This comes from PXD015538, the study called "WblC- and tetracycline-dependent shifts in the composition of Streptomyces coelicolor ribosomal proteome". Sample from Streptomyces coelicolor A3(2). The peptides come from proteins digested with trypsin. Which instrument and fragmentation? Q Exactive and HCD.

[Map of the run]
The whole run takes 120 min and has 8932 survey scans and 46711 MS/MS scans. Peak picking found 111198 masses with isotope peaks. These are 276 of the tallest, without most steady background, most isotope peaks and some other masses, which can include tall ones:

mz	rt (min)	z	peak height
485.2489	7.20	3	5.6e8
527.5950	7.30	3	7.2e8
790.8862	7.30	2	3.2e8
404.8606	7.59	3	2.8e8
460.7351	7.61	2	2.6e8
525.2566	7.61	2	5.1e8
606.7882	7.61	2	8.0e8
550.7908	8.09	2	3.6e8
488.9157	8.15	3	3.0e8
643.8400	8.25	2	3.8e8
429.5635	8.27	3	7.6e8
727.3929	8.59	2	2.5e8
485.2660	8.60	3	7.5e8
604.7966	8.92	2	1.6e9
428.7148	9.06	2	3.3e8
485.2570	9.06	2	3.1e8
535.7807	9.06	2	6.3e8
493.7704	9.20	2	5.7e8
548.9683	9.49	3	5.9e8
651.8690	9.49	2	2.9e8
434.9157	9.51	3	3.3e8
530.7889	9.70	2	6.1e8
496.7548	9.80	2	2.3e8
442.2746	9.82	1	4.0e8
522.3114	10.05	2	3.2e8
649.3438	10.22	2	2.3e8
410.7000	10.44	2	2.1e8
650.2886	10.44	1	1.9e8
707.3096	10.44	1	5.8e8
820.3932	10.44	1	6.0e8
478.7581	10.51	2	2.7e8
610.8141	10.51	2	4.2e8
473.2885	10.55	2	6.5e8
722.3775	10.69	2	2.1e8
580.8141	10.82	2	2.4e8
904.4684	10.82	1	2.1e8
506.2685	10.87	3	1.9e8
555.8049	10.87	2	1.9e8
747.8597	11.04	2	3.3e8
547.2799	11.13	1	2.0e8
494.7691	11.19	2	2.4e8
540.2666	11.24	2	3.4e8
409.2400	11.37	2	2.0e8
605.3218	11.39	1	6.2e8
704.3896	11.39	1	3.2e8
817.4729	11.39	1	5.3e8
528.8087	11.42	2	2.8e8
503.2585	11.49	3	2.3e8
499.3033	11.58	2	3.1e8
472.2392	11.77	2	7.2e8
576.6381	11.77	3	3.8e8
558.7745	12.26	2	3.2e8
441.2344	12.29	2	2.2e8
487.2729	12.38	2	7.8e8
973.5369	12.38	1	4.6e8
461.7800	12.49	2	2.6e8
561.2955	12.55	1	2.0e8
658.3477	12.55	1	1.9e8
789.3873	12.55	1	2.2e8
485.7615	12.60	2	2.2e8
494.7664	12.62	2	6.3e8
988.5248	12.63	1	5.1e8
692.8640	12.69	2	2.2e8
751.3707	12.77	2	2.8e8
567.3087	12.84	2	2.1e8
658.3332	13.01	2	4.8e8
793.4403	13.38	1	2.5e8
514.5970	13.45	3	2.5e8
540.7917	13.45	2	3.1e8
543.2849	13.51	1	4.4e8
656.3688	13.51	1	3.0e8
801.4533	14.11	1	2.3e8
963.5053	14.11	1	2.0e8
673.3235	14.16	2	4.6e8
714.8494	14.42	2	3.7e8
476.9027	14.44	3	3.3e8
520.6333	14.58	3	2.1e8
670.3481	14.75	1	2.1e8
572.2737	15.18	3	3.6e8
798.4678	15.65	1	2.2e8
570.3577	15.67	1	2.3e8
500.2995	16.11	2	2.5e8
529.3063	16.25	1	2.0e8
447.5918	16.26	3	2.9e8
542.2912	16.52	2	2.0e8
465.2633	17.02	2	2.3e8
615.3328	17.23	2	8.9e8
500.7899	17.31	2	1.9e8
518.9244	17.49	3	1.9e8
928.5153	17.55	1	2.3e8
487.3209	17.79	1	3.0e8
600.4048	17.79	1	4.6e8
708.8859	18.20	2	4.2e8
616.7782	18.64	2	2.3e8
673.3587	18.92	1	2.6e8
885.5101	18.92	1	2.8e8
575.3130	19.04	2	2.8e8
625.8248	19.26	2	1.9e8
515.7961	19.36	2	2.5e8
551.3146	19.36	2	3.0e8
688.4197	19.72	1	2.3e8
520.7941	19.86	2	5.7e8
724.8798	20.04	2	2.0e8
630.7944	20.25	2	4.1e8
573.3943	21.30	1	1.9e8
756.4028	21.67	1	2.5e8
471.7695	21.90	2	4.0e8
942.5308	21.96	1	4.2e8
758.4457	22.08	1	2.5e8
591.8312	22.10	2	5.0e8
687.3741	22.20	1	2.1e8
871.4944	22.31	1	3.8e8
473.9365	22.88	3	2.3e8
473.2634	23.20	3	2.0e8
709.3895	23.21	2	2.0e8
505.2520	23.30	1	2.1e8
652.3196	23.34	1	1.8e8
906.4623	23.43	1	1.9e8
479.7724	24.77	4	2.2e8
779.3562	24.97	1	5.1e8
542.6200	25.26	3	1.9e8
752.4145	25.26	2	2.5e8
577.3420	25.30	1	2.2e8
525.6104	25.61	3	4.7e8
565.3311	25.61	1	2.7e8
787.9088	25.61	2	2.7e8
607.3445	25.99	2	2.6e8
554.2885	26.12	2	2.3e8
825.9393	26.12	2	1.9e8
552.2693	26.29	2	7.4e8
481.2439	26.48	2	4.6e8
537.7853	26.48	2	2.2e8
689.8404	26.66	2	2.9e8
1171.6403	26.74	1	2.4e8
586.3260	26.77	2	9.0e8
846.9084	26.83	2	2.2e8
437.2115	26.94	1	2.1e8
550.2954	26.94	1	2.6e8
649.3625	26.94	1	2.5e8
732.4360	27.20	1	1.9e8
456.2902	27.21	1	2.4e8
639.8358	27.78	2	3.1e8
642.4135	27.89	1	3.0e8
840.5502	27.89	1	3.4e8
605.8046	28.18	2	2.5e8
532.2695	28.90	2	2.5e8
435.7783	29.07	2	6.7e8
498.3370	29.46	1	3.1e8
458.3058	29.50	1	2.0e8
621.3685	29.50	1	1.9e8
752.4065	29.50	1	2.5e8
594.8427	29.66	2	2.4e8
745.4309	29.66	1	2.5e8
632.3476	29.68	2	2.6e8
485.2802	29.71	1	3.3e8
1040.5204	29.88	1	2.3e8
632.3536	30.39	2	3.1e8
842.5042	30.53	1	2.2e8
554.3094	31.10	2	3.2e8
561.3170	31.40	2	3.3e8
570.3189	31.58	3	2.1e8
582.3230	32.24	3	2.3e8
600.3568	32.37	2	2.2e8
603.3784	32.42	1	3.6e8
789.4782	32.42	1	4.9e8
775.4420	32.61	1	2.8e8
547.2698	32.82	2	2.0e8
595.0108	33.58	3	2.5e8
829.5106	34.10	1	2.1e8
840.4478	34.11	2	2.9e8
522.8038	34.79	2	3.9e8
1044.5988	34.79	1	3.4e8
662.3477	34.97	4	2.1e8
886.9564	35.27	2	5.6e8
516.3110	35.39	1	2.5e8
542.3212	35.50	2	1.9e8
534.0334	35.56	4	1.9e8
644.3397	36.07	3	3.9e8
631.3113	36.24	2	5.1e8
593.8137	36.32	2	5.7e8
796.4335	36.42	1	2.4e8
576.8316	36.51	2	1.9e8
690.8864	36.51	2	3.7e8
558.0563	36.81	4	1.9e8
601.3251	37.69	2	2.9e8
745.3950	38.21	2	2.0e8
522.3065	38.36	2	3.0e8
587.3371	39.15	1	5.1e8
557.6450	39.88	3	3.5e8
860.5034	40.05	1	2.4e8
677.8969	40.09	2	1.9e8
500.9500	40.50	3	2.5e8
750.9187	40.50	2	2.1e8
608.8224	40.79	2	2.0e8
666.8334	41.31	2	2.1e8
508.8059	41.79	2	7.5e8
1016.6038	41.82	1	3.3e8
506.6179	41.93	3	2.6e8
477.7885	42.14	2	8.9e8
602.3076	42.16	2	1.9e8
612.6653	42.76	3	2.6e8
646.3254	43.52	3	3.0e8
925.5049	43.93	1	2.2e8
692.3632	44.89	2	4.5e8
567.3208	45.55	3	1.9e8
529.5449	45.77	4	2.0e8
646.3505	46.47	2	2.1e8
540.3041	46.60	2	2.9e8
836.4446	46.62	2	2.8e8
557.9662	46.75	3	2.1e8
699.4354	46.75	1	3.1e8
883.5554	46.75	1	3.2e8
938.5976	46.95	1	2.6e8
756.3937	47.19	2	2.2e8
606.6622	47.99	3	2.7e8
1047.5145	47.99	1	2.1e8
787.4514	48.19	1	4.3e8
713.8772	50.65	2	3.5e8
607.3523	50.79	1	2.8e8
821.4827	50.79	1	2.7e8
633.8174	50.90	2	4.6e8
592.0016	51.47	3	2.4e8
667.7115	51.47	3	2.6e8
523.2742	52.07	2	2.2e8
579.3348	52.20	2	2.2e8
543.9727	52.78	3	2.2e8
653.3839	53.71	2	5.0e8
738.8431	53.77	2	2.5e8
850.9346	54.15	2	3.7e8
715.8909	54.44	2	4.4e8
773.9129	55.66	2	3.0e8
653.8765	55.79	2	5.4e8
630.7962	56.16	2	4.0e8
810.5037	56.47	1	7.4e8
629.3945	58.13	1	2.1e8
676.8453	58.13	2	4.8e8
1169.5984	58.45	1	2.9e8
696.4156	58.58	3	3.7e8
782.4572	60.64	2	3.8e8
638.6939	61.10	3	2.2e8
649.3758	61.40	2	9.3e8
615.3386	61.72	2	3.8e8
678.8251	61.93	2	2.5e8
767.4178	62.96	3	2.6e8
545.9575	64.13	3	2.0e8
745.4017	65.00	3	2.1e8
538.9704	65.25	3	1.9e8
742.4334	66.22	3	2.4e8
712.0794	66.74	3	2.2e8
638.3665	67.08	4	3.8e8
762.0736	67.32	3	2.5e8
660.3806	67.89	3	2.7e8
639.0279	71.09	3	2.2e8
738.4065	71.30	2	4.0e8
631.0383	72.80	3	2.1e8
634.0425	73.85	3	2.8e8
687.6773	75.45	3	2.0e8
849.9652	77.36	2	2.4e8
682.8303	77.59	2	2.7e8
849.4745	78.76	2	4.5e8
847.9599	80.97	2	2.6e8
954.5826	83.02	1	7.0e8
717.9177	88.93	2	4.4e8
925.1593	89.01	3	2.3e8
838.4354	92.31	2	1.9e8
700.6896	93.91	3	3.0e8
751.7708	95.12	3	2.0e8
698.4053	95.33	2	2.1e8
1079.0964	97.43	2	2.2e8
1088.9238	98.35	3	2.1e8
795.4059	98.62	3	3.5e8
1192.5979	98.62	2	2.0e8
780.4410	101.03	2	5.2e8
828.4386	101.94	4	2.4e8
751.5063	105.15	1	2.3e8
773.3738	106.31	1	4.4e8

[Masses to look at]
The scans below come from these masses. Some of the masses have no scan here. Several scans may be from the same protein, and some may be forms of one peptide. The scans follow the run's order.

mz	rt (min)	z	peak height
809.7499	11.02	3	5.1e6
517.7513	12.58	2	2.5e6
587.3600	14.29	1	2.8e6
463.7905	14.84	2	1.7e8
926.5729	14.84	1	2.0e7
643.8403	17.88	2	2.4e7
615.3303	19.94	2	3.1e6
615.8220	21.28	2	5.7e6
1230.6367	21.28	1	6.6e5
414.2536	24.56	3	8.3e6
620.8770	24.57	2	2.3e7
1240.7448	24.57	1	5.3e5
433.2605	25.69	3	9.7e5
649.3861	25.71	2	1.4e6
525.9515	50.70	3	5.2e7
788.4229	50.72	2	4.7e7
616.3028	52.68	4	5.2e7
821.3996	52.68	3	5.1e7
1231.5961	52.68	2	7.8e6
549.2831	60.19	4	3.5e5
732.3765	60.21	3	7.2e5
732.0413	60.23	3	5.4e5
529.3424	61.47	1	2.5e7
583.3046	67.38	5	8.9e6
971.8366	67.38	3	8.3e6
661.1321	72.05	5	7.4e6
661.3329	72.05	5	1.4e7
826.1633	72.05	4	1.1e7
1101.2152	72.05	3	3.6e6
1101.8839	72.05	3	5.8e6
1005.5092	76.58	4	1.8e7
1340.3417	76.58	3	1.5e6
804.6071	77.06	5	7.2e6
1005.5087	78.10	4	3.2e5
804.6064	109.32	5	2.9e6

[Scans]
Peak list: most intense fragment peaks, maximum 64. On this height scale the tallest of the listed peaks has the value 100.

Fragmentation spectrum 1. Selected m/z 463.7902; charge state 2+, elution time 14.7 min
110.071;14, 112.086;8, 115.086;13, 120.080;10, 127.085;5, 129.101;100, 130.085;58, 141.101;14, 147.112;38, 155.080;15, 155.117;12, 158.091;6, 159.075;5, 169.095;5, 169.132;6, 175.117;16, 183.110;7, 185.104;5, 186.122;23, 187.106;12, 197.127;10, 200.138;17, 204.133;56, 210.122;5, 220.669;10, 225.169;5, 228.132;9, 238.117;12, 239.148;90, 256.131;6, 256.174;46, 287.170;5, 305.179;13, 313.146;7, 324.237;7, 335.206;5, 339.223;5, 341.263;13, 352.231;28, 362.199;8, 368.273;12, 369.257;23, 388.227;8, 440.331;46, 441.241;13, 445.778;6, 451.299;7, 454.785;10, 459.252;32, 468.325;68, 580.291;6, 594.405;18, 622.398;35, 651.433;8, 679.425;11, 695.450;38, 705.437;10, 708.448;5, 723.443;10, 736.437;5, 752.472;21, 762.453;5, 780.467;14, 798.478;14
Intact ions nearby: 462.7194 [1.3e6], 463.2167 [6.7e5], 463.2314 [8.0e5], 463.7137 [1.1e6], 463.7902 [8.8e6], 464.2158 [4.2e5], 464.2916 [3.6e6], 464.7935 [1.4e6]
Sequences that fit:
1. VRIVPGTGK 0.99
From: Small ribosomal subunit protein uS9 (rpsI, Q53875)
Fragment assignments: 129.101 -> y1-18; 239.148 -> b2-17; 468.325 -> b4; 130.085 -> y1-17; 204.133 -> y2; 440.331 -> a4; 256.174 -> b2; 147.112 -> y1; 695.450 -> a7; 622.398 -> b6; 459.252 -> y5; 352.231 -> b3-17; 369.257 -> b3; 186.122 -> y2-18; 752.472 -> a8; 594.405 -> a6; 155.080 -> internal PG; 780.467 -> b8; 341.263 -> a3; 441.241 -> y5-18; 305.179 -> y3; 187.106 -> y2-17; 723.443 -> b7; 705.437 -> b7-18; 454.785 -> precursor-18^2+; 197.127 -> internal VP; 362.199 -> y4; 112.086 -> immonium R-17; 313.146 -> internal PGTG; 451.299 -> b4-17; 169.132 -> internal VP-28; 159.075 -> internal GT; 287.170 -> y3-18; 762.453 -> b8-18; 127.085 -> internal PG-28

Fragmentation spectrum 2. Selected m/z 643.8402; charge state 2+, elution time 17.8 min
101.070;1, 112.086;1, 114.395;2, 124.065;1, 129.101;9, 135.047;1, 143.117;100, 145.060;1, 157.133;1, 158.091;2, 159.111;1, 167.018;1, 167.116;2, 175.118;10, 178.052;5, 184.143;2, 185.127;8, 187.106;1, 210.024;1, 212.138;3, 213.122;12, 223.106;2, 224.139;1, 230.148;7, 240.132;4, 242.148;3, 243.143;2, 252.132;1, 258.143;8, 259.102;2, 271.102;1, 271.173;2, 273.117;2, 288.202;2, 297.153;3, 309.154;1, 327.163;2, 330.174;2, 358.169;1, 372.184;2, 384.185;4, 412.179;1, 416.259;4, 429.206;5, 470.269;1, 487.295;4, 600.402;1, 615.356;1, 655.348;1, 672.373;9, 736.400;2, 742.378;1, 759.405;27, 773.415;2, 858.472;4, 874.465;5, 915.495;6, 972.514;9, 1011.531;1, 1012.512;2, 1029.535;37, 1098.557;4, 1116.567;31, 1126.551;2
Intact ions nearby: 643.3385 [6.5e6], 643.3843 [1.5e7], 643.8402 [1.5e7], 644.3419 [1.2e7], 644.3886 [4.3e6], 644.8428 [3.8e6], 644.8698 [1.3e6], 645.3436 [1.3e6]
Sequences that fit:
1. [+57.0215]-ISGGGVSGQAGALR 0.75
From: Small ribosomal subunit protein uS9 (rpsI, Q53875), if the peptide is right
Fragment assignments: 143.117 -> a1; 1029.535 -> y12; 1116.567 -> y13; 759.405 -> y8; 175.118 -> y1; 672.373 -> y7; 972.514 -> y11; 258.143 -> b2; 185.127 -> internal AL; 230.148 -> a2; 915.495 -> y10; 429.206 -> b5; 1098.557 -> y13-18; 858.472 -> y9; 487.295 -> y5; 416.259 -> y4; 240.132 -> b2-18; 297.153 -> b3-18; 242.148 -> internal GAL; 259.102 -> internal SGGG; 158.091 -> y1-17; 271.173 -> y2-17; 288.202 -> y2; 1012.512 -> y12-17; 372.184 -> b4; 273.117 -> internal SGQ; 157.133 -> internal AL-28; 159.111 -> internal VS-28; 742.378 -> y8-17; 101.070 -> immonium Q; 615.356 -> y6; 112.086 -> immonium R-17; 187.106 -> internal VS; 1011.531 -> y12-18; 470.269 -> y5-17; 145.060 -> internal SG; 655.348 -> y7-17

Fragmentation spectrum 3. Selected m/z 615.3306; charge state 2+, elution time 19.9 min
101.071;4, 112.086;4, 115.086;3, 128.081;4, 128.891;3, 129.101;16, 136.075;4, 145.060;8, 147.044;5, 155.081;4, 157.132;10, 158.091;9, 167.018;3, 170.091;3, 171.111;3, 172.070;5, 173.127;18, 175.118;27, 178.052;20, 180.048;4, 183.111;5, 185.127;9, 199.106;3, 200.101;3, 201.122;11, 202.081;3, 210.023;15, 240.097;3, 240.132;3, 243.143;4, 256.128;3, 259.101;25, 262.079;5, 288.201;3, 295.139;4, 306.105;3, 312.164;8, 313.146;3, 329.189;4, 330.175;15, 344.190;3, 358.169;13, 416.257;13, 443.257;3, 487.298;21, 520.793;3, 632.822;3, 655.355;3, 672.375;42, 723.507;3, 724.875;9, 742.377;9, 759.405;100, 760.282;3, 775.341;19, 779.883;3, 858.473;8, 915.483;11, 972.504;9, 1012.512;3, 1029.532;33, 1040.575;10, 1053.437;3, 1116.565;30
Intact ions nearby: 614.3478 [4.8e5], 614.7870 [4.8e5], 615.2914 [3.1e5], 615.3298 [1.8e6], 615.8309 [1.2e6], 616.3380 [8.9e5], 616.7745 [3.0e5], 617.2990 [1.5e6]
Sequences that fit:
1. ISGGGVSGQAGALR 0.99
From: Small ribosomal subunit protein uS9 (rpsI, Q53875)
Fragment assignments: 759.405 -> y8; 672.375 -> y7; 1029.532 -> y12; 1116.565 -> y13; 175.118 -> y1; 259.101 -> internal SGGG; 487.298 -> y5; 173.127 -> a2; 416.257 -> y4; 201.122 -> b2; 915.483 -> y10; 157.132 -> internal AL-28; 158.091 -> y1-17; 742.377 -> y8-17; 972.504 -> y11; 185.127 -> internal AL; 858.473 -> y9; 145.060 -> internal SG; 183.111 -> b2-18; 172.070 -> internal GGG; 101.071 -> immonium Q; 112.086 -> immonium R-17; 288.201 -> y2; 202.081 -> internal SGG; 1012.512 -> y12-17; 240.132 -> b3-18; 200.101 -> internal QA; 655.355 -> y7-17

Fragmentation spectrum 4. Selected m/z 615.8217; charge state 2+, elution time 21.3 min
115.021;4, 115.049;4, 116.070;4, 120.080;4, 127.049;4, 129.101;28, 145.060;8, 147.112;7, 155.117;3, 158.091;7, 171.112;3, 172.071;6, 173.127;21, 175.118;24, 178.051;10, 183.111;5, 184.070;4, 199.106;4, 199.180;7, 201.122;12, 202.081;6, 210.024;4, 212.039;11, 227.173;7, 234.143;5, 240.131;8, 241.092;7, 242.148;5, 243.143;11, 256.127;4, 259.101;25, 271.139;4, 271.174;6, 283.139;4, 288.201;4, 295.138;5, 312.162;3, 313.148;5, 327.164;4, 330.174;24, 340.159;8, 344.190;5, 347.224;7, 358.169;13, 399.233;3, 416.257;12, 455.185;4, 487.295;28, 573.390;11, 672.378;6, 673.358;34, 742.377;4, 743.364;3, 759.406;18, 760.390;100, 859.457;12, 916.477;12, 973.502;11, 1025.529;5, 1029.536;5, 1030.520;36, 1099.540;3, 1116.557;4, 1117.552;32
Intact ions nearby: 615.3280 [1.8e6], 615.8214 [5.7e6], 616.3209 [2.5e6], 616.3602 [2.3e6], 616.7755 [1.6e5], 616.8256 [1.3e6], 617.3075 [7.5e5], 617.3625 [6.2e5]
Against scan 3, the neutral mass is about 0.98 Da heavier. The peaks in common include that scan's b2, y1, y2, y4 and y5. Moved by the same mass: that scan's y7 to 673.358, y8 to 760.390, y9 to 859.457, y10 to 916.477, y11 to 973.502.
Sequences that fit:
1. ISGGGVSGQ[+0.9840]AGALR 0.95
From: Small ribosomal subunit protein uS9 (rpsI, Q53875)
Fragment assignments: 760.390 -> y8; 1030.520 -> y12; 673.358 -> y7; 1117.552 -> y13; 487.295 -> y5; 259.101 -> internal SGGG; 175.118 -> y1; 173.127 -> a2; 916.477 -> y10; 416.257 -> y4; 859.457 -> y9; 201.122 -> b2; 973.502 -> y11; 240.131 -> b3-18; 145.060 -> internal SG; 158.091 -> y1-17; 202.081 -> internal SGG; 172.071 -> internal GGG; 271.174 -> y2-17; 242.148 -> internal GAL; 183.111 -> b2-18; 288.201 -> y2; 184.070 -> internal SGG-18; 742.377 -> y8-18; 271.139 -> internal GGGV; 127.049 -> internal SG-18; 115.049 -> internal GG; 399.233 -> y4-17; 1099.540 -> y13-18; 743.364 -> y8-17

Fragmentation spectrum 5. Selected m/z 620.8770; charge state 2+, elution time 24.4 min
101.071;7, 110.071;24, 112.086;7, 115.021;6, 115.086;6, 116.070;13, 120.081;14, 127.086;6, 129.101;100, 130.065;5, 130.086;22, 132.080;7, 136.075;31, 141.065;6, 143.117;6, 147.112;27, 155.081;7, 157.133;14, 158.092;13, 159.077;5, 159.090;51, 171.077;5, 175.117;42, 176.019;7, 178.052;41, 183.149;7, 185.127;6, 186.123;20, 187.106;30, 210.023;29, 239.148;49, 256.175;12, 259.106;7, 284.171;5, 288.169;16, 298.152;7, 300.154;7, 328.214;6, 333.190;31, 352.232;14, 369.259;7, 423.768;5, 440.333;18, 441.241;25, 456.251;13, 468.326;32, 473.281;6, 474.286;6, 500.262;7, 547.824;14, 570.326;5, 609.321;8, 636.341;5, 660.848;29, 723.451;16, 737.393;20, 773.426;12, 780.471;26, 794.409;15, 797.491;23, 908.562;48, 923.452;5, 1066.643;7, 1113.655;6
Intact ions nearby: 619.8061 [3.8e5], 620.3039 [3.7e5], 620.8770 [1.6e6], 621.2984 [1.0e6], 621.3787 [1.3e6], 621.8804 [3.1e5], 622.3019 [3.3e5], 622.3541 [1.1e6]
Against scan 1, the neutral mass is about 314.17 Da heavier. Shared peaks include that scan's b2, b3, b4, b7, b8 and y1. Moved by the same mass: scan 1's y5 to 773.426 (y7 here).
Sequences that fit:
1. VRIVPGTGKWK 0.99
From: Small ribosomal subunit protein uS9 (rpsI, Q53875)
Fragment assignments: 129.101 -> y1-18; 159.090 -> immonium W; 239.148 -> b2-17; 908.562 -> b9; 468.326 -> b4; 333.190 -> y2; 147.112 -> y1; 780.471 -> b8; 441.241 -> internal PGTGK; 130.086 -> y1-17; 440.333 -> a4; 723.451 -> b7; 547.824 -> b10^2+; 352.232 -> b3-17; 773.426 -> y7; 256.175 -> b2; 112.086 -> immonium R-17; 369.259 -> b3

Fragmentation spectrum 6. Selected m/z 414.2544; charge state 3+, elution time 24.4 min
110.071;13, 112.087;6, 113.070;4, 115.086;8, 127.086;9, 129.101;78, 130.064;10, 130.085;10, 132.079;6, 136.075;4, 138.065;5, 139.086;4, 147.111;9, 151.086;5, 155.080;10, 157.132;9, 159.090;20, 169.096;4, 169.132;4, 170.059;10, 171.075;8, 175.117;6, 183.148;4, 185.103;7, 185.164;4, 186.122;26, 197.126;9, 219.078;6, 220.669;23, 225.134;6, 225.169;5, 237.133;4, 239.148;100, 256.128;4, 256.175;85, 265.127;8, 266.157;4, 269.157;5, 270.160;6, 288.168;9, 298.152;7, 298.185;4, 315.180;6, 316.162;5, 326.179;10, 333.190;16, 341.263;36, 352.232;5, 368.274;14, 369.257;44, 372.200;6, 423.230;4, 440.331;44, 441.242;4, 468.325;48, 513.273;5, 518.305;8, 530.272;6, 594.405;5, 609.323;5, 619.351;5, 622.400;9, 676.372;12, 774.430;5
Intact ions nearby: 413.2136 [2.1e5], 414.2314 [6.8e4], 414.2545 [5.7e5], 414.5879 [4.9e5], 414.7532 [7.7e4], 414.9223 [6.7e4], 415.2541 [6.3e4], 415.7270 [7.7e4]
Same neutral mass as scan 5, in a different charge state and at about the same time. Recurring here: scan 5's b2, b3, b4, y1 and y2.
Sequences that fit:
1. VRIVPGTGKWK 0.99
From: Small ribosomal subunit protein uS9 (rpsI, Q53875)
Fragment assignments: 239.148 -> b2-17; 256.175 -> b2; 129.101 -> y1-18; 468.325 -> b4; 440.331 -> a4; 369.257 -> b3; 341.263 -> a3; 186.122 -> internal GK; 159.090 -> immonium W; 333.190 -> y2; 676.372 -> y6; 155.080 -> internal PG; 130.085 -> y1-17; 622.400 -> b6; 147.111 -> y1; 127.086 -> internal PG-28; 197.126 -> internal VP; 518.305 -> y4; 372.200 -> internal GKW; 112.087 -> immonium R-17; 315.180 -> y2-18; 352.232 -> b3-17; 594.405 -> a6; 619.351 -> y5; 316.162 -> y2-17; 441.242 -> internal PGTGK; 256.128 -> internal PGT; 169.132 -> internal VP-28

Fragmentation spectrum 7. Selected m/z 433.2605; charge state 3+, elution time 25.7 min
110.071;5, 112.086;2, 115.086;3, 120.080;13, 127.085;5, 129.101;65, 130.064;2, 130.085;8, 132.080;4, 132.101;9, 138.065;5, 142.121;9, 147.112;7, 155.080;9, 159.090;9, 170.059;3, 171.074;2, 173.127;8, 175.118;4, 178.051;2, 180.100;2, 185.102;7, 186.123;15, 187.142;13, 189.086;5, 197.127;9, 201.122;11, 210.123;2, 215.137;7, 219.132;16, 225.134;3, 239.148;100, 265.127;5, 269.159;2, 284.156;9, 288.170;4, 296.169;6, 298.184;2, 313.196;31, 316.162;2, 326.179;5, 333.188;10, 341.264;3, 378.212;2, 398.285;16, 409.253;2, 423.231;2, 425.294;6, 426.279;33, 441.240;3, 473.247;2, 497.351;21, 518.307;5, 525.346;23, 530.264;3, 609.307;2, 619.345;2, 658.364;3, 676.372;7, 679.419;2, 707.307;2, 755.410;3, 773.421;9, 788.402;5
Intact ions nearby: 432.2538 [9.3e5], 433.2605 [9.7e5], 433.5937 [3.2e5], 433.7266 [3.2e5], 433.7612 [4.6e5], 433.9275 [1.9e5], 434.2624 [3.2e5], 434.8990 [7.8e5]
Relative to scan 6, this peptide measures about 57.02 Da heavier. Recurring here: scan 6's y1, y2, y4, y5 and y6. Shifted by that mass: scan 6's b2 to 313.196, b3 to 426.279, b4 to 525.346, b6 to 679.419.
Sequences that fit:
1. [+57.0215]-VRIVPGTGKWK 0.70
From: Small ribosomal subunit protein uS9 (rpsI, Q53875), if the peptide is right
Fragment assignments: 129.101 -> a1; 426.279 -> b3; 313.196 -> b2; 525.346 -> b4; 497.351 -> a4; 398.285 -> a3; 186.123 -> internal GK; 333.188 -> y2; 773.421 -> y7; 197.127 -> internal VP; 159.090 -> immonium W; 155.080 -> internal PG; 130.085 -> y1-17; 147.112 -> y1; 676.372 -> y6; 296.169 -> b2-17; 518.307 -> y4; 127.085 -> internal PG-28; 658.364 -> y6-18; 755.410 -> y7-18; 441.240 -> internal PGTGK; 112.086 -> immonium R-17; 619.345 -> y5; 378.212 -> y7-18^2+; 473.247 -> internal TGKW; 316.162 -> y2-17; 409.253 -> b3-17; 679.419 -> b6

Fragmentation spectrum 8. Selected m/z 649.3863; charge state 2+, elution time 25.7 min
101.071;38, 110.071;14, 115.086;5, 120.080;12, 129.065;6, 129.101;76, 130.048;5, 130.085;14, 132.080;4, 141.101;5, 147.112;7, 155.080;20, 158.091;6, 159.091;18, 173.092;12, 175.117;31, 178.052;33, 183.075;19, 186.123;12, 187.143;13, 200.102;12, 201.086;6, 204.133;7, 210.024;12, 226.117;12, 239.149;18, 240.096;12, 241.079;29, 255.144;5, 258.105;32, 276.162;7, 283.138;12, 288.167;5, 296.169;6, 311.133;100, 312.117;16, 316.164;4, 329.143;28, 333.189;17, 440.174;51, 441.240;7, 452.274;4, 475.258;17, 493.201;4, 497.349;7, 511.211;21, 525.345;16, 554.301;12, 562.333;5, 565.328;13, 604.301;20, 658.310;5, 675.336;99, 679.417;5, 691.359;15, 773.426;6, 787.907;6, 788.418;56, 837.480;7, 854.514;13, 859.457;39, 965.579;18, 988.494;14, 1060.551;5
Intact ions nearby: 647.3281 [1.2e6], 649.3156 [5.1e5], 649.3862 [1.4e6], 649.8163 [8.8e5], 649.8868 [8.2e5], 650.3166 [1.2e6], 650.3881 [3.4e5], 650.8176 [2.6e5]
Sequences that fit:
1. [+57.0215]-VRIVPGTGKWK 0.40
From: Small ribosomal subunit protein uS9 (rpsI, Q53875), if the peptide is right
Fragment assignments: 129.101 -> a1; 159.091 -> immonium W; 965.579 -> b9; 333.189 -> y2; 525.345 -> b4; 130.085 -> y1-17; 837.480 -> b8; 147.112 -> y1; 497.349 -> a4; 773.426 -> y7; 296.169 -> b2-17; 562.333 -> y10-18^2+; 679.417 -> b6; 316.164 -> y2-17

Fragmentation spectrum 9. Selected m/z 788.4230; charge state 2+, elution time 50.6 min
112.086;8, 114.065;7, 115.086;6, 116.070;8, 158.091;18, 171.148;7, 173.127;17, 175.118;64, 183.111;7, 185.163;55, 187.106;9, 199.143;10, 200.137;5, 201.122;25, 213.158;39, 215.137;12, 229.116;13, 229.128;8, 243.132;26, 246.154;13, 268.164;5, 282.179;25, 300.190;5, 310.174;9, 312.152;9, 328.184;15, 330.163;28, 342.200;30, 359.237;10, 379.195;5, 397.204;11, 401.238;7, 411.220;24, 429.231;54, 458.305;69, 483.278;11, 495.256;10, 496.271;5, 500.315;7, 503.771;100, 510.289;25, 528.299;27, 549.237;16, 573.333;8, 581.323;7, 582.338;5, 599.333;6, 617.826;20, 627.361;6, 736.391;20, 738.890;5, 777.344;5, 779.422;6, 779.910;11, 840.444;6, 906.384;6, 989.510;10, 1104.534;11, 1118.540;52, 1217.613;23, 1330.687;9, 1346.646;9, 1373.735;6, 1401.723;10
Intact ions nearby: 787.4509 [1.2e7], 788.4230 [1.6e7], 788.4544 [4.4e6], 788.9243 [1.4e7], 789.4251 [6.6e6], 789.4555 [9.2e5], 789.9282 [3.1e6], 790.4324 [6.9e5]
Sequences that fit:
1. VLELDNRYDVIAR 0.99
From: Small ribosomal subunit protein uS9 (rpsI, Q53875)
Fragment assignments: 503.771 -> y8^2+; 458.305 -> y4; 175.118 -> y1; 185.163 -> a2; 1118.540 -> b9; 213.158 -> b2; 342.200 -> b3; 243.132 -> internal LE; 201.122 -> internal LD-28; 1217.613 -> b10; 736.391 -> y6; 617.826 -> y10^2+; 158.091 -> y1-17; 549.237 -> internal DNRY; 328.184 -> internal DVI; 229.116 -> internal LD; 246.154 -> y2; 215.137 -> internal LE-28; 779.910 -> precursor-17^2+; 1104.534 -> y9-17; 989.510 -> y8-17; 1401.723 -> b12; 495.256 -> y8-17^2+; 359.237 -> y3; 1346.646 -> y11-17; 1330.687 -> b11; 573.333 -> y5; 229.128 -> y2-17; 112.086 -> immonium R-17; 779.422 -> precursor-18^2+; 1373.735 -> a12; 840.444 -> b7; 738.890 -> y12^2+

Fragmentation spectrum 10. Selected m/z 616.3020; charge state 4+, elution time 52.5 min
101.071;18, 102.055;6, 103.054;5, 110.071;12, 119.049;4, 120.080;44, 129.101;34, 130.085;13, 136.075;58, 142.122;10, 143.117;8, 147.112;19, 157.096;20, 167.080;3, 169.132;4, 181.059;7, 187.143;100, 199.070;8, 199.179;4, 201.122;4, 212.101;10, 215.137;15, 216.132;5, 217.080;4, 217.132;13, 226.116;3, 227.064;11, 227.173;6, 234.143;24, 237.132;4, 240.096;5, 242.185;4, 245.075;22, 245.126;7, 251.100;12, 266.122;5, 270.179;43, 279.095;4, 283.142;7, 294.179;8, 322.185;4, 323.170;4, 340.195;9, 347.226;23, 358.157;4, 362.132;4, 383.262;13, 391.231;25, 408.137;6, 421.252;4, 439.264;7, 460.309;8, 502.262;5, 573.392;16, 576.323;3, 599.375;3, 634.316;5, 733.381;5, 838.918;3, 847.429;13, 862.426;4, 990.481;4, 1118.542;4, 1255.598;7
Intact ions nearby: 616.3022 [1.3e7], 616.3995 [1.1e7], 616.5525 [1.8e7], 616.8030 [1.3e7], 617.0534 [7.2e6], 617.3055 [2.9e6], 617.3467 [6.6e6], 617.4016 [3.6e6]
Sequences that fit:
1. TLEDYFPNKVHQQEVNEPFK 0.99
From: Small ribosomal subunit protein uS9 (rpsI, Q53875)
Fragment assignments: 187.143 -> a2; 136.075 -> immonium Y; 120.080 -> immonium F; 129.101 -> y1-18; 391.231 -> y3; 245.075 -> internal ED; 147.112 -> y1; 101.071 -> immonium Q; 215.137 -> b2; 217.132 -> internal FP-28; 130.085 -> y1-17; 847.429 -> y14^2+; 110.071 -> immonium H; 251.100 -> internal DY-28; 227.064 -> internal ED-18; 212.101 -> internal PN; 340.195 -> internal PNK; 294.179 -> y2; 439.264 -> internal PNKV; 245.126 -> internal FP; 1255.598 -> y10; 408.137 -> internal EDY; 102.055 -> immonium E; 634.316 -> y5; 733.381 -> y6; 266.122 -> internal HQ; 502.262 -> y4-18; 217.080 -> internal ED-28; 279.095 -> internal DY; 862.426 -> y7; 358.157 -> internal LED; 237.132 -> internal VH; 1118.542 -> y9; 990.481 -> y8; 576.323 -> internal PNKVH; 838.918 -> y14-17^2+

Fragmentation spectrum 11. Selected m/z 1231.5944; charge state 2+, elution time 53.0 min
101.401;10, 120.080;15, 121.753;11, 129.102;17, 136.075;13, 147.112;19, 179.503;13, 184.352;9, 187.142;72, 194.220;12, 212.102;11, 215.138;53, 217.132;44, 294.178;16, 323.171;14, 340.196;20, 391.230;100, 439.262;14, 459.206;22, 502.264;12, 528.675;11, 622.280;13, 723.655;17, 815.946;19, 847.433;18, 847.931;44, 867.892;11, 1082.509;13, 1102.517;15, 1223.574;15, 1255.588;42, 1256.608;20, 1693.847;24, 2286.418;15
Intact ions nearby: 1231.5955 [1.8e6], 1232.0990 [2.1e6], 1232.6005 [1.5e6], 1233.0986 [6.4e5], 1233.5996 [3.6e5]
Same neutral mass as scan 10, at another charge and at about the same time. Recurring here: scan 10's b2, y1, y2, y3, y10 and y14^2+.
Sequences that fit:
1. TLEDYFPNKVHQQEVNEPFK 0.90
From: Small ribosomal subunit protein uS9 (rpsI, Q53875)
Fragment assignments: 391.230 -> y3; 187.142 -> a2; 215.138 -> b2; 1255.588 -> y10; 1693.847 -> y14; 459.206 -> b4; 340.196 -> internal PNK; 147.112 -> y1; 847.433 -> y14^2+; 129.102 -> y1-18; 294.178 -> y2; 120.080 -> immonium F; 439.262 -> internal PNKV; 622.280 -> b5; 136.075 -> immonium Y; 502.264 -> y4-18; 212.102 -> internal PN

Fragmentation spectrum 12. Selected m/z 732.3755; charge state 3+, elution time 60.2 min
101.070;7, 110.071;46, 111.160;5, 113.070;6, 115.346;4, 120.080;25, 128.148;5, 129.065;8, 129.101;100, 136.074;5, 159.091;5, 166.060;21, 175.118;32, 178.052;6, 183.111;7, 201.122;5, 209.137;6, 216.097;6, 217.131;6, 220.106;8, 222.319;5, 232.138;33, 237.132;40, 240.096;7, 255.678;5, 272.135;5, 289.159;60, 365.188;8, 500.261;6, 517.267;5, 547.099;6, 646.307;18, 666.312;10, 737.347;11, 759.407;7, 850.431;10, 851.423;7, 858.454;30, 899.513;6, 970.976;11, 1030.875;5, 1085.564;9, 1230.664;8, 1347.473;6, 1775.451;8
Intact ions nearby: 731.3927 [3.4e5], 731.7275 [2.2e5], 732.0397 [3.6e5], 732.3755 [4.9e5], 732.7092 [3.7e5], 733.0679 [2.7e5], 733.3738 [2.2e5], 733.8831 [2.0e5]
Sequences that fit:
1. VHQQEVNEPFKVLELDNR via the M+1 peak 0.95
From: Small ribosomal subunit protein uS9 (rpsI, Q53875)
Fragment assignments: 289.159 -> y2; 110.071 -> immonium H; 237.132 -> b2; 175.118 -> y1; 858.454 -> y7; 120.080 -> immonium F; 646.307 -> y5; 970.976 -> y16-17^2+; 1230.664 -> y10; 365.188 -> b3; 101.070 -> immonium Q; 851.423 -> y14^2+; 209.137 -> a2; 517.267 -> y4; 272.135 -> y2-17

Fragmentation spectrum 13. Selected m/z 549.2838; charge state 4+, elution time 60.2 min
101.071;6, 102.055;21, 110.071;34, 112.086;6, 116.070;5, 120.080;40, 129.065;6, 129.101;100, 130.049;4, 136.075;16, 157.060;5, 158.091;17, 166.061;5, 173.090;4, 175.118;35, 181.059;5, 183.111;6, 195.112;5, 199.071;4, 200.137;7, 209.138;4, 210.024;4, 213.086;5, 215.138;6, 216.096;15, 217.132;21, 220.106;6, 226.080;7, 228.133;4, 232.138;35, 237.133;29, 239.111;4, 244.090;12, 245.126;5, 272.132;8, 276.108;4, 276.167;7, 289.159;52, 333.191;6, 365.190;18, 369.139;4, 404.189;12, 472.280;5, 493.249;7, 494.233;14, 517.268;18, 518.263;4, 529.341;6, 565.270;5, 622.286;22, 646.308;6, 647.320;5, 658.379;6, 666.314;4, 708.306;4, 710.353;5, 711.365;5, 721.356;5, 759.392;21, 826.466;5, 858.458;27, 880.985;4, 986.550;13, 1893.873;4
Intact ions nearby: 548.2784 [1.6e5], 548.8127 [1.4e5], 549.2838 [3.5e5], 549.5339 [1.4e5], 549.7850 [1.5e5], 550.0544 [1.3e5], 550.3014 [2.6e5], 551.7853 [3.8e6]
Sequences that fit:
1. VHQQEVNEPFKVLELDNR 0.99
From: Small ribosomal subunit protein uS9 (rpsI, Q53875)
Fragment assignments: 289.159 -> y2; 120.080 -> immonium F; 175.118 -> y1; 110.071 -> immonium H; 237.133 -> b2; 858.458 -> y7; 622.286 -> b5; 759.392 -> y6; 102.055 -> immonium E; 217.132 -> internal PF-28; 517.268 -> y4; 365.190 -> b3; 158.091 -> y1-17; 216.096 -> internal NE-28; 986.550 -> y8; 244.090 -> internal NE; 404.189 -> y3; 272.132 -> y2-17; 226.080 -> internal NE-18; 276.167 -> internal FK; 493.249 -> b4; 646.308 -> y5; 112.086 -> immonium R-17; 101.071 -> immonium Q; 245.126 -> internal PF; 721.356 -> b6; 209.138 -> a2

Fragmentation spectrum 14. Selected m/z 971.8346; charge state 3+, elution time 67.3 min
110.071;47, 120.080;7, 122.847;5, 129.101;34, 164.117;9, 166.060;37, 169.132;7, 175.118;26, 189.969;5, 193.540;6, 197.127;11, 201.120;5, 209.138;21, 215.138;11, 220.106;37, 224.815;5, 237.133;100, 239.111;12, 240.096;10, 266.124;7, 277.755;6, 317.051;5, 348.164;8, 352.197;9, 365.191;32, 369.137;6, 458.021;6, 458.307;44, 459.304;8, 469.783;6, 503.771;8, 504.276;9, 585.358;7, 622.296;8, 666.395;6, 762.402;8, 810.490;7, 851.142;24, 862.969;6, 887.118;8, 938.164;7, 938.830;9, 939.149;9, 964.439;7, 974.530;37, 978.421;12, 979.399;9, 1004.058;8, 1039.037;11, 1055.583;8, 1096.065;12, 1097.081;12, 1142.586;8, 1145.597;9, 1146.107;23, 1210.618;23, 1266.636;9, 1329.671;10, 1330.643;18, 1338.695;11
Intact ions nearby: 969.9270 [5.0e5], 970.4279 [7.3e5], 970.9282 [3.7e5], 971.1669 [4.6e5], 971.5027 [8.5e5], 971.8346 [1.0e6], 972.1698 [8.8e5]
Sequences that fit:
1. VHQQEVNEPFKVLELDNRYDVIAR via the M+2 peak 0.80
2. VHQQEVN[+0.9840]EPFKVLELDNRYDVIAR via the M+1 peak 0.10
The 1 Da shift has two readings: isotope or deamidation.
From: Small ribosomal subunit protein uS9 (rpsI, Q53875)
Fragment assignments (top candidate): 237.133 -> b2; 110.071 -> immonium H; 458.307 -> y4; 974.530 -> y16^2+; 365.191 -> b3; 175.118 -> y1; 1146.107 -> y19^2+ M+1; 209.138 -> a2; 1096.065 -> y18^2+; 1329.671 -> y22-17^2+; 1145.597 -> y19^2+; 504.276 -> y8^2+ M+1; 348.164 -> b3-17; 622.296 -> b5; 503.771 -> y8^2+; 266.124 -> internal HQ; 120.080 -> immonium F; 964.439 -> b8

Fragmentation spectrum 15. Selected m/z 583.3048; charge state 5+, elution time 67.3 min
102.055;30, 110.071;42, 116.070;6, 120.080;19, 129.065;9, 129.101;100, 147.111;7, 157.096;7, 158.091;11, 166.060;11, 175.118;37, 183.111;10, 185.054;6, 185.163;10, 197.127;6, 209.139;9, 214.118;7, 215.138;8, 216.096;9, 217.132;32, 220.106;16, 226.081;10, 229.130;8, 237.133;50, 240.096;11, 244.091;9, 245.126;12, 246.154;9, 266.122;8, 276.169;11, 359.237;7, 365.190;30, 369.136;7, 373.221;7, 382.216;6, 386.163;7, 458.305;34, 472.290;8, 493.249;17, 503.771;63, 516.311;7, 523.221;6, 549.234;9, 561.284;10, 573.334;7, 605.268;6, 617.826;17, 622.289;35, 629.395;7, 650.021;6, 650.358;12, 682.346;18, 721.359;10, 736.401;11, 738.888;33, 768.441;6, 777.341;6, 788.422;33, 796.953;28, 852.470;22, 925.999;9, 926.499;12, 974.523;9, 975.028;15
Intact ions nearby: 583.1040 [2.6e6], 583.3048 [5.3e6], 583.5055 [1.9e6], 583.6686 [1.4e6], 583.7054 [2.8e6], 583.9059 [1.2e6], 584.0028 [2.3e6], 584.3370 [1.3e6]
Sequences that fit:
1. VHQQEVNEPFKVLELDNRYDVIAR via the M+1 peak 0.98
From: Small ribosomal subunit protein uS9 (rpsI, Q53875)
Fragment assignments: 503.771 -> y8^2+; 237.133 -> b2; 110.071 -> immonium H; 175.118 -> y1; 622.289 -> b5; 458.305 -> y4; 788.422 -> y13^2+; 738.888 -> y12^2+; 217.132 -> internal PF-28; 102.055 -> immonium E; 365.190 -> b3; 852.470 -> y14^2+; 120.080 -> immonium F; 682.346 -> y11^2+; 617.826 -> y10^2+; 493.249 -> b4; 975.028 -> y16^2+ M+1; 926.499 -> y15^2+ M+1; 650.358 -> y16^3+ M+1; 245.126 -> internal PF; 158.091 -> y1-17; 276.169 -> internal FK; 561.284 -> y9^2+; 226.081 -> internal NE-18; 721.359 -> b6; 974.523 -> y16^2+; 246.154 -> y2; 925.999 -> y15^2+; 209.139 -> a2; 549.234 -> internal DNRY; 244.091 -> internal NE; 216.096 -> internal NE-28; 229.130 -> y2-17; 266.122 -> internal HQ; 472.290 -> internal PFKV; 386.163 -> internal QQE; 359.237 -> y3; 373.221 -> internal PFK; 214.118 -> internal VN; 573.334 -> y5; 605.268 -> b5-17; 650.021 -> y16^3+; 523.221 -> internal HQQE

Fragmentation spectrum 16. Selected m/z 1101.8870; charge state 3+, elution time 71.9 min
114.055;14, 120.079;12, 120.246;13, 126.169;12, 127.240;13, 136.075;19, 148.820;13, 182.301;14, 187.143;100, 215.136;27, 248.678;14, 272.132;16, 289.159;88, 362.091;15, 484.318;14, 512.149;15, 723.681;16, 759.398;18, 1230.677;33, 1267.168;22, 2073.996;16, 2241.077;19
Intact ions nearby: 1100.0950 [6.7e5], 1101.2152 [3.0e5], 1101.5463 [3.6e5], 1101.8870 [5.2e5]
Sequences that fit:
1. TLEDYFPNKVHQQEVNEPFKVLELDNR via the M+2 peak 0.60
From: Small ribosomal subunit protein uS9 (rpsI, Q53875), if the peptide is right
Fragment assignments: 187.143 -> a2; 289.159 -> y2; 1230.677 -> y10; 215.136 -> b2; 1267.168 -> y21^2+; 136.075 -> immonium Y; 759.398 -> y6; 272.132 -> y2-17; 120.079 -> immonium F

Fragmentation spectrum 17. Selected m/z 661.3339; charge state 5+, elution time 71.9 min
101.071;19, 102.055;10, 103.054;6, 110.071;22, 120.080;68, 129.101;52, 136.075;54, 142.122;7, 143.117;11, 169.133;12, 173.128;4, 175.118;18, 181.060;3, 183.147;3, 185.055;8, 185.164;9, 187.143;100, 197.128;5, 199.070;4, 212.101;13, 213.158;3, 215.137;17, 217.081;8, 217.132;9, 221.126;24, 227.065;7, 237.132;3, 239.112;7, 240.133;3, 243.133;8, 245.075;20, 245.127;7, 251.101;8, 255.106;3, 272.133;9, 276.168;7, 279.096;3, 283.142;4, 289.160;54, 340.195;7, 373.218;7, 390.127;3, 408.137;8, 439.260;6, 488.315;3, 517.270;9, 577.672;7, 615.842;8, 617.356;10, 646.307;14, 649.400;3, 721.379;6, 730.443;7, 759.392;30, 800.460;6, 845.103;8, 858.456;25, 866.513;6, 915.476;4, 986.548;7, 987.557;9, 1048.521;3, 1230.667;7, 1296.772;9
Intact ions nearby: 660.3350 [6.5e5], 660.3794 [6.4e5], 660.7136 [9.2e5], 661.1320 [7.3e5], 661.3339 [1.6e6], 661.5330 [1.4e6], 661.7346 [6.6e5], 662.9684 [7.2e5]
Sequences that fit:
1. TLEDYFPNKVHQQEVNEPFKVLELDNR via the M+1 peak 0.85
From: Small ribosomal subunit protein uS9 (rpsI, Q53875)
Fragment assignments: 187.143 -> a2; 120.080 -> immonium F; 136.075 -> immonium Y; 289.160 -> y2; 759.392 -> y6; 858.456 -> y7; 110.071 -> immonium H; 245.075 -> internal ED; 101.071 -> immonium Q; 175.118 -> y1; 215.137 -> b2; 646.307 -> y5; 212.101 -> internal PN; 102.055 -> immonium E; 217.132 -> internal FP-28; 272.133 -> y2-17; 517.270 -> y4; 987.557 -> y8 M+1; 185.164 -> internal VL-28; 243.133 -> internal LE; 217.081 -> internal ED-28; 251.101 -> internal DY-28; 845.103 -> y21^3+; 615.842 -> y10^2+; 408.137 -> internal EDY; 245.127 -> internal FP; 1230.667 -> y10; 227.065 -> internal ED-18; 373.218 -> internal PFK; 986.548 -> y8; 276.168 -> internal FK; 340.195 -> internal PNK; 439.260 -> internal PNKV; 197.128 -> b2-18; 915.476 -> y15^2+; 237.132 -> internal VH; 279.096 -> internal DY; 488.315 -> internal FKVL; 390.127 -> internal EDY-18; 213.158 -> internal VL

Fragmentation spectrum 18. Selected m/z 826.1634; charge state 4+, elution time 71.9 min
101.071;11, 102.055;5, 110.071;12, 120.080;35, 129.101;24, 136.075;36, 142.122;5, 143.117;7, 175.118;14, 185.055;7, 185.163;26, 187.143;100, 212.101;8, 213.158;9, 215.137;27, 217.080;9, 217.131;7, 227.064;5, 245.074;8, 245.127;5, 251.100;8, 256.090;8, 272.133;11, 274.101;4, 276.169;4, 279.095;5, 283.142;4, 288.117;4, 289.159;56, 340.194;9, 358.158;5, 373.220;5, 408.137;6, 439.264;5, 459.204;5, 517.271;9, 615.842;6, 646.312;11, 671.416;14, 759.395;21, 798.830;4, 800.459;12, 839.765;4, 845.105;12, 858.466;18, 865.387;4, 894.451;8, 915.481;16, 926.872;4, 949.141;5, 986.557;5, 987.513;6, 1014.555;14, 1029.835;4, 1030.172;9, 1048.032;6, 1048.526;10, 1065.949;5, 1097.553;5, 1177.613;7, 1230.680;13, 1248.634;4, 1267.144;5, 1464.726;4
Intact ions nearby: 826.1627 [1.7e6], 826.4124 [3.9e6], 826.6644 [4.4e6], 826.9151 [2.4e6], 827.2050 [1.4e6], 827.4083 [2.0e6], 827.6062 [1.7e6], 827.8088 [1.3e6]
Compared with scan 10, this peptide measures about 839.45 Da heavier. Recurring here: scan 10's b2. Shifted by that mass, divided by the ion's charge: scan 10's y1 to 986.557 (y8 here), y3 to 1230.680 (y10 here), y14^2+ to 1267.144 (y21^2+ here).
Sequences that fit:
1. TLEDYFPNKVHQQEVNEPFKVLELDNR 0.99
From: Small ribosomal subunit protein uS9 (rpsI, Q53875)
Fragment assignments: 187.143 -> a2; 289.159 -> y2; 136.075 -> immonium Y; 120.080 -> immonium F; 215.137 -> b2; 185.163 -> internal VL-28; 759.395 -> y6; 858.466 -> y7; 175.118 -> y1; 1230.680 -> y10; 845.105 -> y21^3+; 110.071 -> immonium H; 272.133 -> y2-17; 646.312 -> y5; 101.071 -> immonium Q; 1048.526 -> y17^2+ M+1; 217.080 -> internal ED-28; 213.158 -> internal VL; 340.194 -> internal PNK; 517.271 -> y4; 1030.172 -> y25^3+ M+1; 212.101 -> internal PN; 245.074 -> internal ED; 251.100 -> internal DY-28; 217.131 -> internal FP-28; 1048.032 -> y17^2+; 615.842 -> y10^2+; 408.137 -> internal EDY; 373.220 -> internal PFK; 358.158 -> internal LED; 986.557 -> y8; 459.204 -> b4; 245.127 -> internal FP; 279.095 -> internal DY; 102.055 -> immonium E; 1097.553 -> y18^2+; 439.264 -> internal PNKV; 227.064 -> internal ED-18; 1267.144 -> y21^2+; 276.169 -> internal FK; 1029.835 -> y25^3+

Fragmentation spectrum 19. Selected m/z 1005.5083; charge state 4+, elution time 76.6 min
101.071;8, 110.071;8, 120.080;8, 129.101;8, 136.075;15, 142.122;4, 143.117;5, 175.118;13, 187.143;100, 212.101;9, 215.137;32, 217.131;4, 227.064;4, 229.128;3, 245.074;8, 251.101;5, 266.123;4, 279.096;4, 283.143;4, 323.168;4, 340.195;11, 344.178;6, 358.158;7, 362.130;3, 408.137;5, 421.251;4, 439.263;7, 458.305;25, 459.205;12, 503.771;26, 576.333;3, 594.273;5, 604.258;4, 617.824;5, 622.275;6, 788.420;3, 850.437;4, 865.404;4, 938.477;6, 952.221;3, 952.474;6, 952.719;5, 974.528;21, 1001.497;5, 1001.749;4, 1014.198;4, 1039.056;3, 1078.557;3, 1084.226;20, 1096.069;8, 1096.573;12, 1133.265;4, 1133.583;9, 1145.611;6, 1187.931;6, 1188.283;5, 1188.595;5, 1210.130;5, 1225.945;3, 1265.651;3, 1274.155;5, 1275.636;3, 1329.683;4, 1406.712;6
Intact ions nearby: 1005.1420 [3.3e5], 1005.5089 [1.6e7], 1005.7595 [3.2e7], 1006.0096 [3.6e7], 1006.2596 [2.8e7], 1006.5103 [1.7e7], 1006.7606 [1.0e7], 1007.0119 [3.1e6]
Against scan 18, the neutral mass is about 717.38 Da heavier. Shared peaks include scan 18's b2, b4 and y1. Moved by the same mass, divided by the ion's charge: scan 18's y10^2+ to 974.528 (y16^2+ here), y17^2+ to 1406.712 (y23^2+ here), y21^3+ to 1084.226 (y27^3+ here).
Sequences that fit:
1. TLEDYFPNKVHQQEVNEPFKVLELDNRYDVIAR 0.99
From: Small ribosomal subunit protein uS9 (rpsI, Q53875)
Fragment assignments: 187.143 -> a2; 215.137 -> b2; 503.771 -> y8^2+; 458.305 -> y4; 974.528 -> y16^2+; 1084.226 -> y27^3+; 136.075 -> immonium Y; 175.118 -> y1; 1096.573 -> y18^2+ M+1; 459.205 -> b4; 340.195 -> internal PNK; 212.101 -> internal PN; 110.071 -> immonium H; 101.071 -> immonium Q; 120.080 -> immonium F; 1096.069 -> y18^2+; 245.074 -> internal ED; 439.263 -> internal PNKV; 358.158 -> internal LED; 1406.712 -> y23^2+; 344.178 -> b3; 1145.611 -> y19^2+; 622.275 -> b5; 408.137 -> internal EDY; 617.824 -> y10^2+; 251.101 -> internal DY-28; 594.273 -> a5; 1210.130 -> y20^2+; 1274.155 -> y21^2+; 279.096 -> internal DY; 604.258 -> b5-18; 266.123 -> internal HQ; 1329.683 -> y22-17^2+; 865.404 -> b14^2+; 1133.265 -> y28^3+; 227.064 -> internal ED-18; 1225.945 -> y30^3+; 229.128 -> y2-17; 1265.651 -> y21-17^2+; 1039.056 -> y17^2+; 788.420 -> y13^2+

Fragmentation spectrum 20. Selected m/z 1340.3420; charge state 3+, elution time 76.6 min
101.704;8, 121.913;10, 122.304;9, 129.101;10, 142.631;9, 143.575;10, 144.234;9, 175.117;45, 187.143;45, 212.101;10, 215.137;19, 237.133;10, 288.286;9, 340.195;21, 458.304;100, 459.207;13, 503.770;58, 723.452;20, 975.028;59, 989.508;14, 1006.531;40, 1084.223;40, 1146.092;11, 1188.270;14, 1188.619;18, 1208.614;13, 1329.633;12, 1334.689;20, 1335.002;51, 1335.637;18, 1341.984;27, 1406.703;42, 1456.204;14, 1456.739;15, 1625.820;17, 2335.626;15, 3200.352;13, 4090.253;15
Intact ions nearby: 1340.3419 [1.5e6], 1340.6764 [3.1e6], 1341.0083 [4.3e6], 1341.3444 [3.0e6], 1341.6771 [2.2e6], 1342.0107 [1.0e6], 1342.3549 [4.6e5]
The same neutral mass as scan 19, at another charge and at about the same time. Recurring here: scan 19's b2, b4, y1, y4, y8^2+ and y23^2+.
Sequences that fit:
1. TLEDYFPNKVHQQEVNEPFKVLELDNRYDVIAR 0.60
From: Small ribosomal subunit protein uS9 (rpsI, Q53875), if the peptide is right
Fragment assignments: 458.304 -> y4; 503.770 -> y8^2+; 187.143 -> a2; 175.117 -> y1; 1406.703 -> y23^2+; 1006.531 -> y8; 340.195 -> internal PNK; 215.137 -> b2; 1625.820 -> y27^2+; 989.508 -> y8-17; 459.207 -> b4; 237.133 -> internal VH; 212.101 -> internal PN

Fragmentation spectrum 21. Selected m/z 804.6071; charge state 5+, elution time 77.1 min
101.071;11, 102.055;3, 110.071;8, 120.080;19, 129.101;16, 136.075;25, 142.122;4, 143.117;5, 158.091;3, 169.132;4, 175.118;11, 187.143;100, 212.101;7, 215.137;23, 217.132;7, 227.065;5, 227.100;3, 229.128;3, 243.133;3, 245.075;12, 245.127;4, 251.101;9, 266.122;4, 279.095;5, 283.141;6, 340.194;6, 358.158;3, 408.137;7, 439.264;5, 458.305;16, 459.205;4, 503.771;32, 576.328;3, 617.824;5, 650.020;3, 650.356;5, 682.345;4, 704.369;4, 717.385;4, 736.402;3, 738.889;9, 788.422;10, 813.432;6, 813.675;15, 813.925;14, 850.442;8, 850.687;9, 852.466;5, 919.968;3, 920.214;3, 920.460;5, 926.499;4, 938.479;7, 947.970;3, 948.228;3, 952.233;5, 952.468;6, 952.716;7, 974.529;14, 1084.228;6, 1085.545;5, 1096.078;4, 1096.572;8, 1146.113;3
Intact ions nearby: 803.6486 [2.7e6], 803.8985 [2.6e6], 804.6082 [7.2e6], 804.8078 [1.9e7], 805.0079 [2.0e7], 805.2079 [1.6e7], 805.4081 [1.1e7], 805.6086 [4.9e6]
Same neutral mass as scan 19, at another charge. Shared peaks include that scan's y1, y4, y8^2+, y10^2+, y13^2+, y16^2+, y18^2+ and y27^3+.
Sequences that fit:
1. TLEDYFPNKVHQQEVNEPFKVLELDNRYDVIAR 0.90
From: Small ribosomal subunit protein uS9 (rpsI, Q53875)
Fragment assignments: 187.143 -> a2; 503.771 -> y8^2+; 136.075 -> immonium Y; 215.137 -> b2; 120.080 -> immonium F; 458.305 -> y4; 974.529 -> y16^2+; 245.075 -> internal ED; 101.071 -> immonium Q; 175.118 -> y1; 788.422 -> y13^2+; 251.101 -> internal DY-28; 738.889 -> y12^2+; 1096.572 -> y18^2+ M+1; 110.071 -> immonium H; 212.101 -> internal PN; 217.132 -> internal FP-28; 408.137 -> internal EDY; 340.194 -> internal PNK; 1084.228 -> y27^3+; 617.824 -> y10^2+; 279.095 -> internal DY; 227.065 -> internal ED-18; 439.264 -> internal PNKV; 852.466 -> y14^2+; 650.356 -> y16^3+ M+1; 1096.078 -> y18^2+; 682.345 -> y11^2+; 245.127 -> internal FP; 459.205 -> b4; 266.122 -> internal HQ; 102.055 -> immonium E; 650.020 -> y16^3+; 227.100 -> internal EP; 358.158 -> internal LED; 243.133 -> internal LE; 158.091 -> y1-17; 229.128 -> y2-17

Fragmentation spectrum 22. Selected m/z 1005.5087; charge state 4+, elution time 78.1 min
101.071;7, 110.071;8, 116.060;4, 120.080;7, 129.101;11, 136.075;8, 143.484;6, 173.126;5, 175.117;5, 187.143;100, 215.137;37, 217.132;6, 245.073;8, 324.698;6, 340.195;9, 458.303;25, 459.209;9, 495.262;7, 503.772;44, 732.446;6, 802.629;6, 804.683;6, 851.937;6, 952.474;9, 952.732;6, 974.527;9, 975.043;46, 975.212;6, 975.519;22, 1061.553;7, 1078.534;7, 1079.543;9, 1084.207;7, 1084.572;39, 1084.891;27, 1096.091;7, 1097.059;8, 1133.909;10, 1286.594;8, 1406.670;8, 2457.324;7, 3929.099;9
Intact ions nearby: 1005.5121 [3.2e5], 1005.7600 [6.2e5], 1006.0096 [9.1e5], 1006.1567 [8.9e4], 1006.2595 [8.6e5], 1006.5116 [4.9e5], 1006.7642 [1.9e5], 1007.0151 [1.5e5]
The same precursor as scan 19, but 2 min later. The peaks in common include scan 19's b2, b4, y1, y4, y8^2+ and y16^2+.
Sequences that fit:
1. TLEDYFPNKVHQQEVNEPFKVLELDNRYDVIAR 0.60
From: Small ribosomal subunit protein uS9 (rpsI, Q53875), if the peptide is right
Fragment assignments: 187.143 -> a2; 503.772 -> y8^2+; 215.137 -> b2; 458.303 -> y4; 340.195 -> internal PNK; 459.209 -> b4; 974.527 -> y16^2+; 136.075 -> immonium Y; 245.073 -> internal ED; 110.071 -> immonium H; 120.080 -> immonium F; 101.071 -> immonium Q; 495.262 -> y8-17^2+; 175.117 -> y1

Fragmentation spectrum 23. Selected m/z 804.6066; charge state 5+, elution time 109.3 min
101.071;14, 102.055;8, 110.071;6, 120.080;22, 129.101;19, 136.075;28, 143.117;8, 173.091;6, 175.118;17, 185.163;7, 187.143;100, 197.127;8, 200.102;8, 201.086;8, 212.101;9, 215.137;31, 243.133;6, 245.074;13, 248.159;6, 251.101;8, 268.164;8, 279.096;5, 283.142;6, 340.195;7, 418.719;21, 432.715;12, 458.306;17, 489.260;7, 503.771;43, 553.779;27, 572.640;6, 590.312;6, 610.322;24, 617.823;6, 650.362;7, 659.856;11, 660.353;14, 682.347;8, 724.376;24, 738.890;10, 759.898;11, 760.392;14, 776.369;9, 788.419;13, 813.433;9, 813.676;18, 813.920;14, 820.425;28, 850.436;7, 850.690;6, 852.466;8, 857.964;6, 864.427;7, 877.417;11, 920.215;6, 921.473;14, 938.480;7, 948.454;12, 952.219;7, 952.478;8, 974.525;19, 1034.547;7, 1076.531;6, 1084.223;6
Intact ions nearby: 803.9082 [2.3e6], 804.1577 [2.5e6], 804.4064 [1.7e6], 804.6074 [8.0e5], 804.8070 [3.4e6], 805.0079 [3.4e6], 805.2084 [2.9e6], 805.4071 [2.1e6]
Same precursor as scan 21, but 32 min later. Recurring here: that scan's y8^2+, y10^2+, y11^2+, y12^2+, y13^2+, y14^2+, y16^2+ and y27^3+.
Sequences that fit:
1. TLEDYFPNKVHQQEVNEPFKVLELDNRYDVIAR 0.90
From: Small ribosomal subunit protein uS9 (rpsI, Q53875)
Fragment assignments: 187.143 -> a2; 503.771 -> y8^2+; 215.137 -> b2; 136.075 -> immonium Y; 120.080 -> immonium F; 974.525 -> y16^2+; 175.118 -> y1; 458.306 -> y4; 101.071 -> immonium Q; 788.419 -> y13^2+; 738.890 -> y12^2+; 197.127 -> b2-18; 102.055 -> immonium E; 852.466 -> y14^2+; 682.347 -> y11^2+; 340.195 -> internal PNK; 617.823 -> y10^2+; 110.071 -> immonium H; 1084.223 -> y27^3+

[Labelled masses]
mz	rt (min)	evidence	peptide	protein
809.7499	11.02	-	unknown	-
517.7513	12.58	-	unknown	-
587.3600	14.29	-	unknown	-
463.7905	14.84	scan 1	VRIVPGTGK	rpsI
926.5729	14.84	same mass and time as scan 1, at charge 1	VRIVPGTGK	rpsI
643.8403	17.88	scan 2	[+57.0215]-ISGGGVSGQAGALR (uncertain)	rpsI, if the peptide is right
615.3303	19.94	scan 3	ISGGGVSGQAGALR	rpsI
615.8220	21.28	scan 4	ISGGGVSGQ[+0.9840]AGALR	rpsI
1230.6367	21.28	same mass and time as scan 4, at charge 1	ISGGGVSGQ[+0.9840]AGALR	rpsI
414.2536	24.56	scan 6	VRIVPGTGKWK	rpsI
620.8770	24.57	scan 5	VRIVPGTGKWK	rpsI
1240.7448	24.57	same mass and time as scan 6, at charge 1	VRIVPGTGKWK	rpsI
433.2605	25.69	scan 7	[+57.0215]-VRIVPGTGKWK (uncertain)	rpsI, if the peptide is right
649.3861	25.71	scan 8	[+57.0215]-VRIVPGTGKWK (only a guess)	rpsI, if the peptide is right
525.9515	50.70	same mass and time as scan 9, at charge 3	VLELDNRYDVIAR	rpsI
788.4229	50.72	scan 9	VLELDNRYDVIAR	rpsI
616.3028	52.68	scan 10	TLEDYFPNKVHQQEVNEPFK	rpsI
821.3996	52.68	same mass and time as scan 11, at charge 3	TLEDYFPNKVHQQEVNEPFK	rpsI
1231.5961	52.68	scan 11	TLEDYFPNKVHQQEVNEPFK	rpsI
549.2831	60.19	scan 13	VHQQEVNEPFKVLELDNR	rpsI
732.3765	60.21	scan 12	VHQQEVNEPFKVLELDNR via the M+1 peak	rpsI
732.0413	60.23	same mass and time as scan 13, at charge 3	VHQQEVNEPFKVLELDNR	rpsI
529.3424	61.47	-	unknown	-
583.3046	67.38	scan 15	VHQQEVNEPFKVLELDNRYDVIAR via the M+1 peak	rpsI
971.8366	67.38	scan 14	VHQQEVNEPFKVLELDNRYDVIAR via the M+2 peak (uncertain)	rpsI
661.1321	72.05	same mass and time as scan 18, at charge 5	TLEDYFPNKVHQQEVNEPFKVLELDNR	rpsI
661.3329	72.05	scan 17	TLEDYFPNKVHQQEVNEPFKVLELDNR via the M+1 peak	rpsI
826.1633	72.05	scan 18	TLEDYFPNKVHQQEVNEPFKVLELDNR	rpsI
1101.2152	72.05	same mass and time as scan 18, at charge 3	TLEDYFPNKVHQQEVNEPFKVLELDNR	rpsI
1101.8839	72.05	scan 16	TLEDYFPNKVHQQEVNEPFKVLELDNR via the M+2 peak (uncertain)	rpsI, if the peptide is right
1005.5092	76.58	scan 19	TLEDYFPNKVHQQEVNEPFKVLELDNRYDVIAR	rpsI
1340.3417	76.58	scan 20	TLEDYFPNKVHQQEVNEPFKVLELDNRYDVIAR (uncertain)	rpsI, if the peptide is right
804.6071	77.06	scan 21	TLEDYFPNKVHQQEVNEPFKVLELDNRYDVIAR	rpsI
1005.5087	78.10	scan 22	TLEDYFPNKVHQQEVNEPFKVLELDNRYDVIAR (uncertain)	rpsI, if the peptide is right
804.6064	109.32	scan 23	TLEDYFPNKVHQQEVNEPFKVLELDNRYDVIAR	rpsI

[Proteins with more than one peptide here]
- Scans 1, 3, 4, 5, 6, 9, 10, 11, 12, 13, 14, 15, 17, 18, 19, 21 and 23: 9 peptides of Small ribosomal subunit protein uS9 (rpsI, Q53875). These scans cover residues 58-68 and 73-119 of its 170 residues. Scans 2, 7, 8, 16, 20 and 22 may belong here too.